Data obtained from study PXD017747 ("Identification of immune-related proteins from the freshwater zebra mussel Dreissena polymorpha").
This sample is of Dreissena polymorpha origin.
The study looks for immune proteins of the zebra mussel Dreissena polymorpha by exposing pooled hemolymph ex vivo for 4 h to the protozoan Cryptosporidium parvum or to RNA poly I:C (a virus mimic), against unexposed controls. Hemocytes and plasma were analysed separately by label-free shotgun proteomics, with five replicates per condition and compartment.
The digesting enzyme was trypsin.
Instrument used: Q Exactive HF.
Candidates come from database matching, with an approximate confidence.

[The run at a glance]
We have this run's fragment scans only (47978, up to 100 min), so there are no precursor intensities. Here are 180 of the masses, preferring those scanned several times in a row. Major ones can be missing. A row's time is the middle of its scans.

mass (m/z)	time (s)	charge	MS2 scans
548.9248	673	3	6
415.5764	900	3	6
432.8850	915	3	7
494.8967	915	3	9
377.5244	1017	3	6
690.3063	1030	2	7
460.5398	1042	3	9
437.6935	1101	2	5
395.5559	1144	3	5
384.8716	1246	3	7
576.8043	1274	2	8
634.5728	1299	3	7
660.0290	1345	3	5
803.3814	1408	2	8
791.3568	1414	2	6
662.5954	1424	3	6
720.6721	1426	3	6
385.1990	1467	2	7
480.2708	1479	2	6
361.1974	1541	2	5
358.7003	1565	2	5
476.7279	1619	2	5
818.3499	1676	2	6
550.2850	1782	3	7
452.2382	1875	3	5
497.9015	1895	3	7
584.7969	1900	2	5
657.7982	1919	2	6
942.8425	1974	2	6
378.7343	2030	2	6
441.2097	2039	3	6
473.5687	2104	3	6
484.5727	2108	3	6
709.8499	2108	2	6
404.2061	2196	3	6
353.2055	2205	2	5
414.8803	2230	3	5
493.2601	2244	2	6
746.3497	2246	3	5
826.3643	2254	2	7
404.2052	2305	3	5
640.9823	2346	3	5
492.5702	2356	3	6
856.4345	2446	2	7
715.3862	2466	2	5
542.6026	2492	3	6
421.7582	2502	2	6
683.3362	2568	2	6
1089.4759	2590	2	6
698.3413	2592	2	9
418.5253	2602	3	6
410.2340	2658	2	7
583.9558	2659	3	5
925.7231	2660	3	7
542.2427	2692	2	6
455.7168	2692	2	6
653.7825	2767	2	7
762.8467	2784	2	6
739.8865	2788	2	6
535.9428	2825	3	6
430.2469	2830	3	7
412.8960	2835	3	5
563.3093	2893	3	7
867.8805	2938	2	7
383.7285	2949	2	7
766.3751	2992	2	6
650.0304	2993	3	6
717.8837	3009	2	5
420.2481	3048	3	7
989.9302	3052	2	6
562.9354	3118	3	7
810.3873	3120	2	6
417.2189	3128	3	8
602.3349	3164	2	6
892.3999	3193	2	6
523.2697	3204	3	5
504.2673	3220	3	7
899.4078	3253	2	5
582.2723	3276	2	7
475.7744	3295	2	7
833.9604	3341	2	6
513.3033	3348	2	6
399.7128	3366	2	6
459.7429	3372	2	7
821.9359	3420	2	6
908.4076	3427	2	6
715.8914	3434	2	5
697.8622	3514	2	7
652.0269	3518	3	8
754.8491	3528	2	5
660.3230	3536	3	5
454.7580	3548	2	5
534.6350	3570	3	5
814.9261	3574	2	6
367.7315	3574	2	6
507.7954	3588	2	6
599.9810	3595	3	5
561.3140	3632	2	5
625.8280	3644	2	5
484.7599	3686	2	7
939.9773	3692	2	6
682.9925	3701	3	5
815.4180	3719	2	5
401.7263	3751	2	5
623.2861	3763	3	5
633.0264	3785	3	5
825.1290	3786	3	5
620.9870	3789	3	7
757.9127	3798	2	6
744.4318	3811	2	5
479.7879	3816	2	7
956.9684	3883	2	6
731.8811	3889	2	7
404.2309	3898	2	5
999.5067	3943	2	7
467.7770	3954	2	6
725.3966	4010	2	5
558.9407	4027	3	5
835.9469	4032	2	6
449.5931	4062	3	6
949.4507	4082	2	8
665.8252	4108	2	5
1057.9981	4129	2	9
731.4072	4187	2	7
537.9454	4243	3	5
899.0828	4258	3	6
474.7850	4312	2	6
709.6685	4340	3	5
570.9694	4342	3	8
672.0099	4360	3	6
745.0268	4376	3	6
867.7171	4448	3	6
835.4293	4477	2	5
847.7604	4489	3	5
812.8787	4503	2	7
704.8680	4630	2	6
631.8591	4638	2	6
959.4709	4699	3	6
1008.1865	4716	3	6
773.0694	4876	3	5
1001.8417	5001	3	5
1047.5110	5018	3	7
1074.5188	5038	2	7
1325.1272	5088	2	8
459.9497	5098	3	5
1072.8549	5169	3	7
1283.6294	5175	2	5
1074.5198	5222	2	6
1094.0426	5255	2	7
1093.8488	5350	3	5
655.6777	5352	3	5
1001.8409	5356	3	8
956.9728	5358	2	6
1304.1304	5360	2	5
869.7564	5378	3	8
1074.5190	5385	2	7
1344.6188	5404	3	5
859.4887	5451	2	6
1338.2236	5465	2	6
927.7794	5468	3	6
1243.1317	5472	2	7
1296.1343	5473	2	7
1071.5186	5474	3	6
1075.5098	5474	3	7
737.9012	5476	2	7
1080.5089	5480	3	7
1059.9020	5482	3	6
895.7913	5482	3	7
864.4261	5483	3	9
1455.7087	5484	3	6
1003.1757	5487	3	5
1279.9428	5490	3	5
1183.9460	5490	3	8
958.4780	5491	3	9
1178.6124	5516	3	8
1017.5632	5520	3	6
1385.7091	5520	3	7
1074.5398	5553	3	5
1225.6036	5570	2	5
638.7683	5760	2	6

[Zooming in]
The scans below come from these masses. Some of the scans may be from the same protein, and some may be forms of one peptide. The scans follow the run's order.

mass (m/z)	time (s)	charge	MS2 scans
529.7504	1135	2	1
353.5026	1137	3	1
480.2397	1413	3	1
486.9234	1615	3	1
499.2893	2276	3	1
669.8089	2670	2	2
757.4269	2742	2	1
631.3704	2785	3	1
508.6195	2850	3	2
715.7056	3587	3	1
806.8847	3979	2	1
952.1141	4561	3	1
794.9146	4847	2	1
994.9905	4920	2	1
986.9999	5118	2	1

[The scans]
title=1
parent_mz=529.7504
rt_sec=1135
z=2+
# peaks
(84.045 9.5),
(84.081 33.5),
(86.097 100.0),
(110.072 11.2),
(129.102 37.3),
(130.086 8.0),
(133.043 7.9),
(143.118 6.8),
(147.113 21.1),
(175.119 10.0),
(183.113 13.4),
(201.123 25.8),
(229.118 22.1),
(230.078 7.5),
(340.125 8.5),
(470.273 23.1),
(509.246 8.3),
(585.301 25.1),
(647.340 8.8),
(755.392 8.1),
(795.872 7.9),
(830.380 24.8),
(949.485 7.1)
Labelled peaks:
immonium K-NH3: 84.081
immonium L/I: 86.097
immonium H: 110.072
y1-H2O: 129.102
y1-NH3: 130.086
y1: 147.113
a2: 201.123
b2: 229.118
int. DN: 230.078
int. DSH: 340.125
y4: 470.273
y5: 585.301
y7: 830.380
Rank 1: LDNMDSHVK, confident, 98%
From: Uncharacterized protein (DPMN_160974, A0A9D4ES94)

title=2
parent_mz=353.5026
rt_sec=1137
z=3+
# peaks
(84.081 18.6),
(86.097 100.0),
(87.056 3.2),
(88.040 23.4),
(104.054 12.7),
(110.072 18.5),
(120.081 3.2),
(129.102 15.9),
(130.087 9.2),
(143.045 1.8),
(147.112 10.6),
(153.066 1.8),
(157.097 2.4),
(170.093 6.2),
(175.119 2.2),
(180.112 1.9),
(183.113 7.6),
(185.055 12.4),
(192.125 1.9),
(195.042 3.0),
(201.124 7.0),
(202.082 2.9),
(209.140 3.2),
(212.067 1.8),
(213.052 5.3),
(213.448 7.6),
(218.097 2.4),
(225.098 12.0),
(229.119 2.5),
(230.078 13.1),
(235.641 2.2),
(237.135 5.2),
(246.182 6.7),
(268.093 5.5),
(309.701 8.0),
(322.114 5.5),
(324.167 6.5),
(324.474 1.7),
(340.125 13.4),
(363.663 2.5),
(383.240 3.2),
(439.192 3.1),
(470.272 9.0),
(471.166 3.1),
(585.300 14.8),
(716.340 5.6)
The same neutral mass as scan 1, in a different charge state and at about the same time. Shared peaks include that scan's b2, y1, y4 and y5.
Labelled peaks:
immonium K-NH3: 84.081
immonium L/I: 86.097
immonium N: 87.056
immonium D: 88.040
immonium M: 104.054
immonium H: 110.072
y1-H2O: 129.102
y1-NH3: 130.087
y1: 147.112
y3++: 192.125
a2: 201.124
int. DN-CO: 202.082
int. HV-CO: 209.140
int. SH: 225.098
b2: 229.119
int. DN: 230.078
y4++: 235.641
int. HV: 237.135
y2: 246.182
int. DSH-H2O: 322.114
int. SHV: 324.167
int. DSH: 340.125
y3: 383.240
int. DSHV: 439.192
y4: 470.272
int. MDSH: 471.166
y5: 585.300
y6: 716.340
Rank 1: LDNMDSHVK, confident, 99%
From: Uncharacterized protein (DPMN_160974, A0A9D4ES94)

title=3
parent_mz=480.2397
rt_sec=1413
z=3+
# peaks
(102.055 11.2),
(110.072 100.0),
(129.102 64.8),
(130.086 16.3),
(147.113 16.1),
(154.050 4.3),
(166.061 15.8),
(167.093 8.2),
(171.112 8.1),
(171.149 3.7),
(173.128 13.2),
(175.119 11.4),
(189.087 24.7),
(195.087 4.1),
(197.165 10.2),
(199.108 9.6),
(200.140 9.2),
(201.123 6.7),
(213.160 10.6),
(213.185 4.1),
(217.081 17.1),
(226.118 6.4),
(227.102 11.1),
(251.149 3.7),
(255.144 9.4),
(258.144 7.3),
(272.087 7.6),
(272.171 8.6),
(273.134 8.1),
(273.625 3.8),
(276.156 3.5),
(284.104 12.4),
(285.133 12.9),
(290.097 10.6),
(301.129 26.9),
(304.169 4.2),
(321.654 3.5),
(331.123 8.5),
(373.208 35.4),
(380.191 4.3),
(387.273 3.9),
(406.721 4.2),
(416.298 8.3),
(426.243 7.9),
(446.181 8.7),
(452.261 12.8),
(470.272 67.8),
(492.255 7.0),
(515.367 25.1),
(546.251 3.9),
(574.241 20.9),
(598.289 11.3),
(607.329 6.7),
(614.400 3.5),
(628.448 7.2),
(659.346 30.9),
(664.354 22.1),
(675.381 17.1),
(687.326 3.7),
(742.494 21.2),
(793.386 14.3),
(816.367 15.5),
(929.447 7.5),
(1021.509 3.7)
Labelled peaks:
immonium E: 102.055
immonium H: 110.072
y1-H2O: 129.102
y1-NH3: 130.086
y1: 147.113
y2-H2O: 258.144
y2: 276.156
y3: 373.208
int. ELH: 380.191
b3: 446.181
y4-H2O: 492.255
b4: 574.241
b5: 687.326
b6: 816.367
b7: 929.447
Rank 1: C(cam)REQLELHPEK, confident, 99%
From: Uncharacterized protein (DPMN_189342, A0A9D4I9E0)
Likely interfering peptide: KLSSDLEGHPTPR, charge 3, m/z 479.59; its peaks: y1 175.119, y2 272.171, y4 470.272, y5 607.329, y6 664.354, y9 1021.509

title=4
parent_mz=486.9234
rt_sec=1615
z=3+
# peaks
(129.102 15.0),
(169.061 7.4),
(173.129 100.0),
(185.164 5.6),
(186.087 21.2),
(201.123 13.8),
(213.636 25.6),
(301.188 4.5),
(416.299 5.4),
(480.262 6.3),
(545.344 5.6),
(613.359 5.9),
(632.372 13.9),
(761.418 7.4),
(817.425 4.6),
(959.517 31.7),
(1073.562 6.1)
Labelled peaks:
y1-H2O: 129.102
a2: 173.129
int. GQ: 186.087
b2: 201.123
y3: 416.299
y8++: 480.262
y4: 545.344
y5: 632.372
y6: 761.418
y8: 959.517
y9: 1073.562
Rank 1: SLGQNPTESEIRK, confident, 99%
From: EF-hand domain-containing protein (DPMN_078217, A0A9D4BQB1)

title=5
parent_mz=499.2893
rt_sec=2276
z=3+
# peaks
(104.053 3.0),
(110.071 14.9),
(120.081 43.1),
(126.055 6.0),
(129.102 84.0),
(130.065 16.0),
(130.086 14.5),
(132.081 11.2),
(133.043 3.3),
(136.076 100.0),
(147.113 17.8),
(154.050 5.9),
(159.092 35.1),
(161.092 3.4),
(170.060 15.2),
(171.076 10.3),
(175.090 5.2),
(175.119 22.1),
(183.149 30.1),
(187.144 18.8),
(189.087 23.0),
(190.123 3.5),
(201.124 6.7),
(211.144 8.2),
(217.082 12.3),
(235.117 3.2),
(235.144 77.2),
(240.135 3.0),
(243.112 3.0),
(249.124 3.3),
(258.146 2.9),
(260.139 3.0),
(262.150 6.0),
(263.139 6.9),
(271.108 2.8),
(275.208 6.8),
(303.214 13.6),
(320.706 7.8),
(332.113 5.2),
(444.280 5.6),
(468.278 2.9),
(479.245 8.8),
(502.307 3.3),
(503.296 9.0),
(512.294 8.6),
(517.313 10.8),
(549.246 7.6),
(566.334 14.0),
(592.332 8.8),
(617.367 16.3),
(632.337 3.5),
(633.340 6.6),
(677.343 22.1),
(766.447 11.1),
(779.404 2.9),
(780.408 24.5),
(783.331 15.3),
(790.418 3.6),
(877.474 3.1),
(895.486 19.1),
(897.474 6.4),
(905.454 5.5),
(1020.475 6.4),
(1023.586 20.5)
Labelled peaks:
immonium F: 120.081
y1-H2O: 129.102
y1-NH3: 130.086
immonium Y: 136.076
y1: 147.113
int. PL-CO: 183.149
int. TV: 201.124
int. PL: 211.144
a2: 235.144
int. KE-H2O: 240.135
int. KE: 258.146
b2: 263.139
y2: 275.208
int. PLKE: 468.278
y9-H2O++: 503.296
y9++: 512.294
y5: 566.334
y11++: 617.367
y7: 766.447
y8-H2O: 877.474
y8: 895.486
y9: 1023.586
Rank 1: YVPLKETVSGFKK, confident, 99%
From: ATP synthase subunit beta (DPMN_063231, A0A9D4HJY7)
Likely interfering peptide: WTSTDDIC(cam)VDRK, charge 3, m/z 499.23; its peaks: y2 303.214, y4 517.313, y5 677.343, y7 905.454, y8 1020.475

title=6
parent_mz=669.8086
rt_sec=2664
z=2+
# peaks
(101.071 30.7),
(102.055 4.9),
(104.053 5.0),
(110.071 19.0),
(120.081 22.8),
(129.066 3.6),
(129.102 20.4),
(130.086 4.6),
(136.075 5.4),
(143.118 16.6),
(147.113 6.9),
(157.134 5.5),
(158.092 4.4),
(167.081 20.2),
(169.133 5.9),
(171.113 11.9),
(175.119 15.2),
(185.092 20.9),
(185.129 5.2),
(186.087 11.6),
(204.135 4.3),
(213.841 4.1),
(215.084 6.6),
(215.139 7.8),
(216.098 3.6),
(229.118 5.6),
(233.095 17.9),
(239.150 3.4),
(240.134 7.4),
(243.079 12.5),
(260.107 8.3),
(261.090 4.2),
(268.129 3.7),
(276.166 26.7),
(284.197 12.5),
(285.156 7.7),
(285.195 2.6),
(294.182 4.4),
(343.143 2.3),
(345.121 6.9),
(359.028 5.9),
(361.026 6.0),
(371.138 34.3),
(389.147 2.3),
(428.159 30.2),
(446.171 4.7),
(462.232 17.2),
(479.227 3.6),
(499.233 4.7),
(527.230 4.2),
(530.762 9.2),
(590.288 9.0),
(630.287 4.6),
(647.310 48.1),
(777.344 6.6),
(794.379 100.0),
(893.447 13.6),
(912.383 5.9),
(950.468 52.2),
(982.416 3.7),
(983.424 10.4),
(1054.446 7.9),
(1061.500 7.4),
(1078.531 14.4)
Labelled peaks: none made
Rank 1: not identified

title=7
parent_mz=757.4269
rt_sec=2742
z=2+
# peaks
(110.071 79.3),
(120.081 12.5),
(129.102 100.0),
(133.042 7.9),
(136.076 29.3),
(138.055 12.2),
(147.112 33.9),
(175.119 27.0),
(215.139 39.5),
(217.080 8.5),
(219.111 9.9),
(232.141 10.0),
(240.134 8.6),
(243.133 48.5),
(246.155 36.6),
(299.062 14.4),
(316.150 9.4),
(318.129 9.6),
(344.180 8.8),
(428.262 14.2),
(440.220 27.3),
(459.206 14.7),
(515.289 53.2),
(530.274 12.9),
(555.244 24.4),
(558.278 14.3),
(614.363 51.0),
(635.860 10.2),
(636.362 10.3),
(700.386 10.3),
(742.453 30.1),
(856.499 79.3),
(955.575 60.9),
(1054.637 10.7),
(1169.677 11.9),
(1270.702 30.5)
Labelled peaks:
y1: 175.119
a2: 215.139
int. TD: 217.080
y2: 232.141
b2: 243.133
int. TDV: 316.150
b3: 344.180
y4: 428.262
b4: 459.206
y5: 515.289
b5: 558.278
y6: 614.363
y12++: 635.860
y12++ 13C: 636.362
y13++: 700.386
y7: 742.453
y8: 856.499
y9: 955.575
y10: 1054.637
y11: 1169.677
y12: 1270.702
Rank 1: LETDVVNKVSPVGR selected as M+1, confident, 99%
From: Uncharacterized protein (DPMN_189342, A0A9D4I9E0)

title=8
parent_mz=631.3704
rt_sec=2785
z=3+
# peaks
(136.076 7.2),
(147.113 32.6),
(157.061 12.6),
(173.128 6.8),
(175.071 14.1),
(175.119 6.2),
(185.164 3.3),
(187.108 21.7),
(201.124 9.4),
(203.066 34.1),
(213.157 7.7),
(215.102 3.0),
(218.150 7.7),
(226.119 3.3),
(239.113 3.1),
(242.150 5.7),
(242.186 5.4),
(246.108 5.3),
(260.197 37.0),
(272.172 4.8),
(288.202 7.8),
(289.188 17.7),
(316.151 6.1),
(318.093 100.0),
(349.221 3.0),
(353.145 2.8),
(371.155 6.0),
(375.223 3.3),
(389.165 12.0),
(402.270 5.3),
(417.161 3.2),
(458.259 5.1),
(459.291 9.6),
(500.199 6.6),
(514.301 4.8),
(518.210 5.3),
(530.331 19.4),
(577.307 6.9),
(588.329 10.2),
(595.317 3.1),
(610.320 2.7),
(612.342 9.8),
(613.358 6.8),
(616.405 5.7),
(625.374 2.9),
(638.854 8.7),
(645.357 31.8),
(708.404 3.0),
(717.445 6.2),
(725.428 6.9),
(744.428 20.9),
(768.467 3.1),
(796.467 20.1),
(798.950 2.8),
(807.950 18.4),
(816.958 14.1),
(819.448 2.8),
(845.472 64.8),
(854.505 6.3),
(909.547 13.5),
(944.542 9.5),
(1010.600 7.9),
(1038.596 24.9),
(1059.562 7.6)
Labelled peaks:
y1: 147.113
a2: 185.164
b2: 213.157
y2-H2O: 242.186
y2: 260.197
y3: 375.223
int. TLKD: 458.259
b10++: 588.329
b5-NH3: 595.317
b5: 612.342
y5: 616.405
parent-H2O+++: 625.374
b11++: 638.854
b6-NH3: 708.404
y6: 717.445
b6: 725.428
a7: 768.467
b7: 796.467
b14-H2O++: 807.950
b14++: 816.958
y7: 854.505
b8: 909.547
a9: 1010.600
b9: 1038.596
Rank 1: VIRNELALEHTLKDIK, confident, 99%
From: C1q domain-containing protein (DPMN_141377, A0A9D4G9C8)
Likely interfering peptide: SDDVTVDAGLAAK, charge 2, m/z 631.32; its peaks: b2 203.066, y2 218.150, y3 289.188, b3 318.093, y4 402.270, b4 417.161, y5 459.291, b5 518.210, y6 530.331, y7 645.357, y8 744.428, y9 845.472, y10 944.542, y11 1059.562

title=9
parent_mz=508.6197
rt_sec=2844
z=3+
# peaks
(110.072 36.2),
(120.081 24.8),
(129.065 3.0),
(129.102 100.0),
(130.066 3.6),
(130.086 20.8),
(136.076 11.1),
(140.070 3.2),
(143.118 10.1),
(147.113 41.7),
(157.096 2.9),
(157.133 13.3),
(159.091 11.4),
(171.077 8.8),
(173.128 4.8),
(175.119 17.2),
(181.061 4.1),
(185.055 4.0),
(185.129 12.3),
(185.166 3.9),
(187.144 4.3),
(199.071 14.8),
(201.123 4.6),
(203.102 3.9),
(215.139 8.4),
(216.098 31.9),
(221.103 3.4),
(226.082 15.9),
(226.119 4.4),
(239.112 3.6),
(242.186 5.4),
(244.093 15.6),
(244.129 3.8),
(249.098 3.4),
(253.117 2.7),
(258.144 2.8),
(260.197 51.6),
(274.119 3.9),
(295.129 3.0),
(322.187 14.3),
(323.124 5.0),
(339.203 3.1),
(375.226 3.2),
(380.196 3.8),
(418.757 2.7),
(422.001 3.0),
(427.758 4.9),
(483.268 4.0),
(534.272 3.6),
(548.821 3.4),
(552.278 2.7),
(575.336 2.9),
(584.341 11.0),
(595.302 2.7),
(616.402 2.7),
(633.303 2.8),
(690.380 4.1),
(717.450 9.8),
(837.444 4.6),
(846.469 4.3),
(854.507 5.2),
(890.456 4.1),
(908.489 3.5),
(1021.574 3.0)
Compared with scan 8, this peptide measures about 368.25 Da lighter. The peaks in common include scan 8's y1, y2, y3, y5, y6 and y7. Shifted by that mass: scan 8's b5 to 244.093 (b2 here).
Labelled peaks:
immonium H: 110.072
y1-H2O: 129.102
y1-NH3: 130.086
y1: 147.113
int. LA-CO: 157.133
int. LA: 185.129
int. TL-CO: 187.144
int. TL: 215.139
a2: 216.098
int. HT-H2O: 221.103
b2-H2O: 226.082
int. HT: 239.112
y2-H2O: 242.186
b2: 244.093
int. KD: 244.129
y2: 260.197
y3: 375.226
int. LEH: 380.196
y7-H2O++: 418.757
y7++: 427.758
y9++: 548.821
y10-H2O++: 575.336
y10++: 584.341
y5: 616.402
y6: 717.450
y7: 854.507
Rank 1: NELALEHTLKDIK, confident, 99%
From: C1q domain-containing protein (DPMN_141377, A0A9D4G9C8)

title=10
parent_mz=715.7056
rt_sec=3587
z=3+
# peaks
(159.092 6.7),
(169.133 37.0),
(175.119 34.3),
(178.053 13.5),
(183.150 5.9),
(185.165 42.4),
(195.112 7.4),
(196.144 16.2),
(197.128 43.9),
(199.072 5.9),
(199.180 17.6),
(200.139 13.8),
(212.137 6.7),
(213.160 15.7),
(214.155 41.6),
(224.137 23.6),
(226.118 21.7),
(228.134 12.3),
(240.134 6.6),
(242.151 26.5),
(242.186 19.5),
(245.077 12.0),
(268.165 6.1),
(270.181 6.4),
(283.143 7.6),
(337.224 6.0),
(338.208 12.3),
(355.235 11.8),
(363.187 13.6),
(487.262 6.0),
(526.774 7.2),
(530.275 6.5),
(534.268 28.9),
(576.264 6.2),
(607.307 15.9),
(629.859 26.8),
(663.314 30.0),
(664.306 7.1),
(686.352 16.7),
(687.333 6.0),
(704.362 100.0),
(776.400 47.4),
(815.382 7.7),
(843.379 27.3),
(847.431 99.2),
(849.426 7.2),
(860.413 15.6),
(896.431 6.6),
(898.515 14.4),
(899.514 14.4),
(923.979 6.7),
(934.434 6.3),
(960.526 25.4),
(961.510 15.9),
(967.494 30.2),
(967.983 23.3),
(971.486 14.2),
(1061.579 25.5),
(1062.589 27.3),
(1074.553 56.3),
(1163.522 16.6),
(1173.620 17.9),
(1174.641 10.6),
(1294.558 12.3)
Labelled peaks:
y1: 175.119
b2: 242.186
b9-H2O++: 526.774
y4: 534.268
y5: 663.314
y6: 776.400
a7: 815.382
b7: 843.379
y7: 847.431
y8: 960.526
b8: 971.486
y9: 1074.553
y10: 1173.620
Rank 1: KLQDENDKVNIAIEVMER selected as M+1, confident, 99%
From: C1q domain-containing protein (DPMN_141377, A0A9D4G9C8)

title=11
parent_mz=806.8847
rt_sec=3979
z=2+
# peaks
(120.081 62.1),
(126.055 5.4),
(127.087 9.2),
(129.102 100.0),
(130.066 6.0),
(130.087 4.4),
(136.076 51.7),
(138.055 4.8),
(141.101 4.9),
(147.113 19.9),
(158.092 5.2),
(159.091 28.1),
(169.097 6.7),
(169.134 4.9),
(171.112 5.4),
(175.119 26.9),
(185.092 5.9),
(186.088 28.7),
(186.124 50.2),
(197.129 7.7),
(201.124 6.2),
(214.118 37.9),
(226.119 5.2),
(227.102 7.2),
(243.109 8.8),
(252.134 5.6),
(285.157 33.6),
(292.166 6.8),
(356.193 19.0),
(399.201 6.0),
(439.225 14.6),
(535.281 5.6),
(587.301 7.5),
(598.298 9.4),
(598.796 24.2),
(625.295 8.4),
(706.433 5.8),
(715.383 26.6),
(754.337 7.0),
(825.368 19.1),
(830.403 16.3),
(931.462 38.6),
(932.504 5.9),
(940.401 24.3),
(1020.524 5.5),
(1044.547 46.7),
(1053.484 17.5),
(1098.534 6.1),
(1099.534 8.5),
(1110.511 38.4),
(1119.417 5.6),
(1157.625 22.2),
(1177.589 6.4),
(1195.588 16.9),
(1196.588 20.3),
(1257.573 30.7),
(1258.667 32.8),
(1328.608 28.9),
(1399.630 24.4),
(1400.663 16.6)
Labelled peaks:
immonium F: 120.081
immonium Y: 136.076
y1-NH3: 158.092
int. VA: 171.112
y1: 175.119
a2: 186.124
b2: 214.118
b3: 285.157
b4: 356.193
y5: 625.295
y6: 754.337
y7: 825.368
y8: 940.401
y9: 1053.484
y10: 1110.511
y11: 1257.573
y12: 1328.608
Rank 1: NVAAFGLDAEAEYSR, confident, 99%
From: Uncharacterized protein (DPMN_114153, A0A9D4KIX5)

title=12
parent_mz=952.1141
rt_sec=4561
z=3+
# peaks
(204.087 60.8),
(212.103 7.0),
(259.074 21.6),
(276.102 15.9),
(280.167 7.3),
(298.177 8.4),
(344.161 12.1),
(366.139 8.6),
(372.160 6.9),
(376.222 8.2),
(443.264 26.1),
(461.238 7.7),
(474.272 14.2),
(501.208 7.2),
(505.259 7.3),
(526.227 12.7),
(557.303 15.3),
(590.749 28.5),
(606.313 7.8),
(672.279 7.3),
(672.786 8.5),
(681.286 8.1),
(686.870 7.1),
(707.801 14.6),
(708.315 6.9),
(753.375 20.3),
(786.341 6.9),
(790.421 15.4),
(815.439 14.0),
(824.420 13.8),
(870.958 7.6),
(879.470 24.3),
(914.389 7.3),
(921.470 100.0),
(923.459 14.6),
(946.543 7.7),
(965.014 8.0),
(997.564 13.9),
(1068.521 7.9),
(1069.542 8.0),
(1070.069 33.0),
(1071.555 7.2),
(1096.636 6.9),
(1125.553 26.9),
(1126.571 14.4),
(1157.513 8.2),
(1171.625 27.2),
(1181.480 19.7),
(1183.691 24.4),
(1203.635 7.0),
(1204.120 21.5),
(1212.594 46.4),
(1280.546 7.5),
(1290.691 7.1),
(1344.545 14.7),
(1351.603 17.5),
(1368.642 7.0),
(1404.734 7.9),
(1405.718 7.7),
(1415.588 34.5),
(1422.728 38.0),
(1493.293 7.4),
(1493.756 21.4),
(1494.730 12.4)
Labelled peaks:
b2-CH4SO: 212.103
b2-NH3: 259.074
b2: 276.102
int. PIS-H2O: 280.167
int. PIS: 298.177
b3-NH3: 372.160
y4: 376.222
y9++: 461.238
b4-NH3: 501.208
y5: 505.259
b9-H2O++: 526.227
b10-H2O++: 590.749
y6: 606.313
b11-H2O++: 672.279
b11-NH3++: 672.786
b11++: 681.286
b12-H2O++: 707.801
y7: 753.375
y8: 824.420
b8-H2O: 914.389
y9: 921.470
y10: 1068.521
y11: 1125.553
b10-NH3: 1181.480
y12: 1212.594
b11-NH3: 1344.545
y14-H2O: 1404.734
y14-NH3: 1405.718
b12-NH3: 1415.588
y14: 1422.728
y15: 1493.756
Rank 1: QM(ox)IEEGLDHEYAPISGFPAFTEASAK, fairly confident, 90%
From: Aspartate aminotransferase (DPMN_173417, A0A9D4E5F0)

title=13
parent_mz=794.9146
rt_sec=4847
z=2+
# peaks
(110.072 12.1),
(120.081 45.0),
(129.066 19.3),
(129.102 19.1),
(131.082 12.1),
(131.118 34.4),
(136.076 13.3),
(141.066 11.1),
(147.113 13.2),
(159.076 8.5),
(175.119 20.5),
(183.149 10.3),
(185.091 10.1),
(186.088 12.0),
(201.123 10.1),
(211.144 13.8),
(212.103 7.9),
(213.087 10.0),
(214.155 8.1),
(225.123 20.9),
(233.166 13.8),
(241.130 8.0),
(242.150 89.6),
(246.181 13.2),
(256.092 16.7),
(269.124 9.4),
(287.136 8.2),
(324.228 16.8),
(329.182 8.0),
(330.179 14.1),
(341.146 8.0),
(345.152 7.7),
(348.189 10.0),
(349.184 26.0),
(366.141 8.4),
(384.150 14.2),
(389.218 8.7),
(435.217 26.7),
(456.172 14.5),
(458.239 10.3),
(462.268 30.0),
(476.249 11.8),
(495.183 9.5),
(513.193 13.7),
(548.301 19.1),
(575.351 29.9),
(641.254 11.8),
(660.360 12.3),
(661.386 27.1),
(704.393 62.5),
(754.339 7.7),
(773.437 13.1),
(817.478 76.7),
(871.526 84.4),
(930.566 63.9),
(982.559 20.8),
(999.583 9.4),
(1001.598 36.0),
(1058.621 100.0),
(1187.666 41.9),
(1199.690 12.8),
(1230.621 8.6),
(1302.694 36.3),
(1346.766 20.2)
Labelled peaks:
b2: 129.066
int. GT-CO: 131.082
int. GT-H2O: 141.066
int. GT: 159.076
y1: 175.119
b3: 186.088
int. LS: 201.123
int. GAL: 242.150
b4-H2O: 269.124
b4: 287.136
y3: 349.184
b5-H2O: 384.150
y4: 462.268
b6-H2O: 513.193
y5: 575.351
b8-H2O: 641.254
y6: 704.393
b9-H2O: 754.339
y7: 817.478
y8: 930.566
y9: 1001.598
y10: 1058.621
y11: 1187.666
y12: 1302.694
Rank 1: GAGTDEGALIEILSSR, confident, 99%
From: Annexin (DPMN_055249, A0A9D4HQH4)

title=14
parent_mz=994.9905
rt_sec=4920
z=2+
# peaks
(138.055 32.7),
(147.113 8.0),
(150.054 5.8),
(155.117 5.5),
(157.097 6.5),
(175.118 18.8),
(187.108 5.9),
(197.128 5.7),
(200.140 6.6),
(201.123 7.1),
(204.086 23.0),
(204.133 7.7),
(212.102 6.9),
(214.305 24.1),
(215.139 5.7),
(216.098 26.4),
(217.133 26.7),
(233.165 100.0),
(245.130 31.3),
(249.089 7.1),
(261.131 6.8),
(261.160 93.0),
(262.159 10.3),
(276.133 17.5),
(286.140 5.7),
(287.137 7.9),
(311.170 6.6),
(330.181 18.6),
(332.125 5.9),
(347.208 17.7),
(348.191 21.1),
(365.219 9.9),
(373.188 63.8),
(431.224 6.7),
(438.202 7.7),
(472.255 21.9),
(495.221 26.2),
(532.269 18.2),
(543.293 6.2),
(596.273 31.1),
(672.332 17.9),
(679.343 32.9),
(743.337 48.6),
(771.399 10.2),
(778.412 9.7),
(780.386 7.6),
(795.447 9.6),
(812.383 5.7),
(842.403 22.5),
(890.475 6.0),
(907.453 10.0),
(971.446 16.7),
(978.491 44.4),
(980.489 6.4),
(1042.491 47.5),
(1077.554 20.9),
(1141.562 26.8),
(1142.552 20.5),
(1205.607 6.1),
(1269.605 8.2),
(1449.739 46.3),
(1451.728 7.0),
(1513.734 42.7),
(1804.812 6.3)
Labelled peaks:
y1: 147.113
y2-NH3: 187.108
int. LS: 201.123
y2: 204.133
int. SQ: 216.098
int. PF-CO: 217.133
a2: 233.165
int. PF: 245.130
b2: 261.160
int. FQ: 276.133
b3-H2O: 330.181
b3: 348.191
int. QPF: 373.188
y5-CH4SO: 431.224
y4: 438.202
int. PFQV: 472.255
y5: 495.221
y6-CH4SO: 532.269
int. PFQVA: 543.293
y6: 596.273
int. PFQVAE: 672.332
y7-CH4SO: 679.343
y7: 743.337
y8-CH4SO: 778.412
y15-H2O++: 812.383
y8: 842.403
y9-CH4SO: 907.453
y9: 971.446
y10-CH4SO: 978.491
y10: 1042.491
y11-CH4SO: 1077.554
y11: 1141.562
y12-CH4SO: 1205.607
y12: 1269.605
y14-CH4SO: 1449.739
y14: 1513.734
Rank 1: FLSQPFQVAEVFTGSM(ox)GK, confident, 99%
From: ATP synthase subunit beta (DPMN_063231, A0A9D4HJY7)

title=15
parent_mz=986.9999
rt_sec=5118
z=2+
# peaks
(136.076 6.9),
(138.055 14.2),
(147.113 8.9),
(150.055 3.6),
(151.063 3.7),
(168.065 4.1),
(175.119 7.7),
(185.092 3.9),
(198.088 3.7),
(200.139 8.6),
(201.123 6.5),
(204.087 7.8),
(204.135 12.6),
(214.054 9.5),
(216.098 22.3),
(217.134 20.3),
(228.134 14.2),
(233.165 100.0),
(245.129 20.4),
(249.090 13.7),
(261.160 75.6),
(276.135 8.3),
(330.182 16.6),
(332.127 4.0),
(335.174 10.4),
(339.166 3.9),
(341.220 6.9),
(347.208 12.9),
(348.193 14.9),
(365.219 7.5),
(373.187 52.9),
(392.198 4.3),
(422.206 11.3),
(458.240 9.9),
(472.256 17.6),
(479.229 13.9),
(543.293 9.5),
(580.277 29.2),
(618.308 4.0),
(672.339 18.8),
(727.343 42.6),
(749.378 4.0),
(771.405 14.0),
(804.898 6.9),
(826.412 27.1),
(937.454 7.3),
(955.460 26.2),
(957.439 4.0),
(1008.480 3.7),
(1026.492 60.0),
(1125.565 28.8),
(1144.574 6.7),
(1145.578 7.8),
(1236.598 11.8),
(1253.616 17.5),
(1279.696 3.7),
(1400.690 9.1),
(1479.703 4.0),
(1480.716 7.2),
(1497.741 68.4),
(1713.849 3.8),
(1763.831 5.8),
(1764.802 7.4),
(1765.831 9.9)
Relative to scan 14, the neutral mass is about 15.98 Da lighter. The peaks in common include that scan's b2, b3, y1 and y2. Shifted by that mass: that scan's y5 to 479.229, y7 to 727.343, y8 to 826.412, y9 to 955.460, y10 to 1026.492.
Labelled peaks:
y1: 147.113
int. SQ-H2O: 198.088
int. QV-CO: 200.139
int. LS: 201.123
y2: 204.135
int. SQ: 216.098
int. PF-CO: 217.134
int. QV: 228.134
a2: 233.165
int. PF: 245.129
b2: 261.160
int. FQ: 276.135
b3-H2O: 330.182
y3: 335.174
b3: 348.193
int. QPF: 373.187
y4: 422.206
b4-H2O: 458.240
int. PFQV: 472.256
y5: 479.229
int. PFQVA: 543.293
y6: 580.277
y12-H2O++: 618.308
int. PFQVAE: 672.339
y7: 727.343
y14++: 749.378
y15-NH3++: 804.898
y8: 826.412
y9-H2O: 937.454
y9: 955.460
y10-H2O: 1008.480
y10: 1026.492
y11: 1125.565
y12-NH3: 1236.598
y12: 1253.616
y13: 1400.690
y14-NH3: 1480.716
y14: 1497.741
Rank 1: FLSQPFQVAEVFTGSMGK, confident, 99%
From: ATP synthase subunit beta (DPMN_063231, A0A9D4HJY7)

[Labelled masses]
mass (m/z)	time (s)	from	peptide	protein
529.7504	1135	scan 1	LDNMDSHVK	Uncharacterized protein (A0A9D4ES94)
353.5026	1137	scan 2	LDNMDSHVK	Uncharacterized protein (A0A9D4ES94)
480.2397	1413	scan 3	C(cam)REQLELHPEK	Uncharacterized protein (A0A9D4I9E0)
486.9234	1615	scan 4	SLGQNPTESEIRK	EF-hand domain-containing protein (A0A9D4BQB1)
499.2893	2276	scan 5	YVPLKETVSGFKK	ATP synthase subunit beta (A0A9D4HJY7)
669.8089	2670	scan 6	unknown	-
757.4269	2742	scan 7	LETDVVNKVSPVGR selected as M+1	Uncharacterized protein (A0A9D4I9E0)
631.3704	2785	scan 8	VIRNELALEHTLKDIK	C1q domain-containing protein (A0A9D4G9C8)
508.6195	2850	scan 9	NELALEHTLKDIK	C1q domain-containing protein (A0A9D4G9C8)
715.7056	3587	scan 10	KLQDENDKVNIAIEVMER selected as M+1	C1q domain-containing protein (A0A9D4G9C8)
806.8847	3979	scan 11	NVAAFGLDAEAEYSR	Uncharacterized protein (A0A9D4KIX5)
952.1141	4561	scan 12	QM(ox)IEEGLDHEYAPISGFPAFTEASAK	Aspartate aminotransferase (A0A9D4E5F0)
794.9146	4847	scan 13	GAGTDEGALIEILSSR	Annexin (A0A9D4HQH4)
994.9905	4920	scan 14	FLSQPFQVAEVFTGSM(ox)GK	ATP synthase subunit beta (A0A9D4HJY7)
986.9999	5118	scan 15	FLSQPFQVAEVFTGSMGK	ATP synthase subunit beta (A0A9D4HJY7)

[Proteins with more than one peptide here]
- Scans 3 and 7: 2 peptides of Uncharacterized protein (DPMN_189342, A0A9D4I9E0). These scans cover residues 133-146 and 170-180 of its 770 residues.
- Scans 5, 14 and 15: 2 peptides of ATP synthase subunit beta (DPMN_063231, A0A9D4HJY7). These scans cover residues 458-488 of its 523 residues.
- Scans 8, 9 and 10: 3 peptides of C1q domain-containing protein (DPMN_141377, A0A9D4G9C8). These scans cover residues 37-52 and 64-81 of its 287 residues.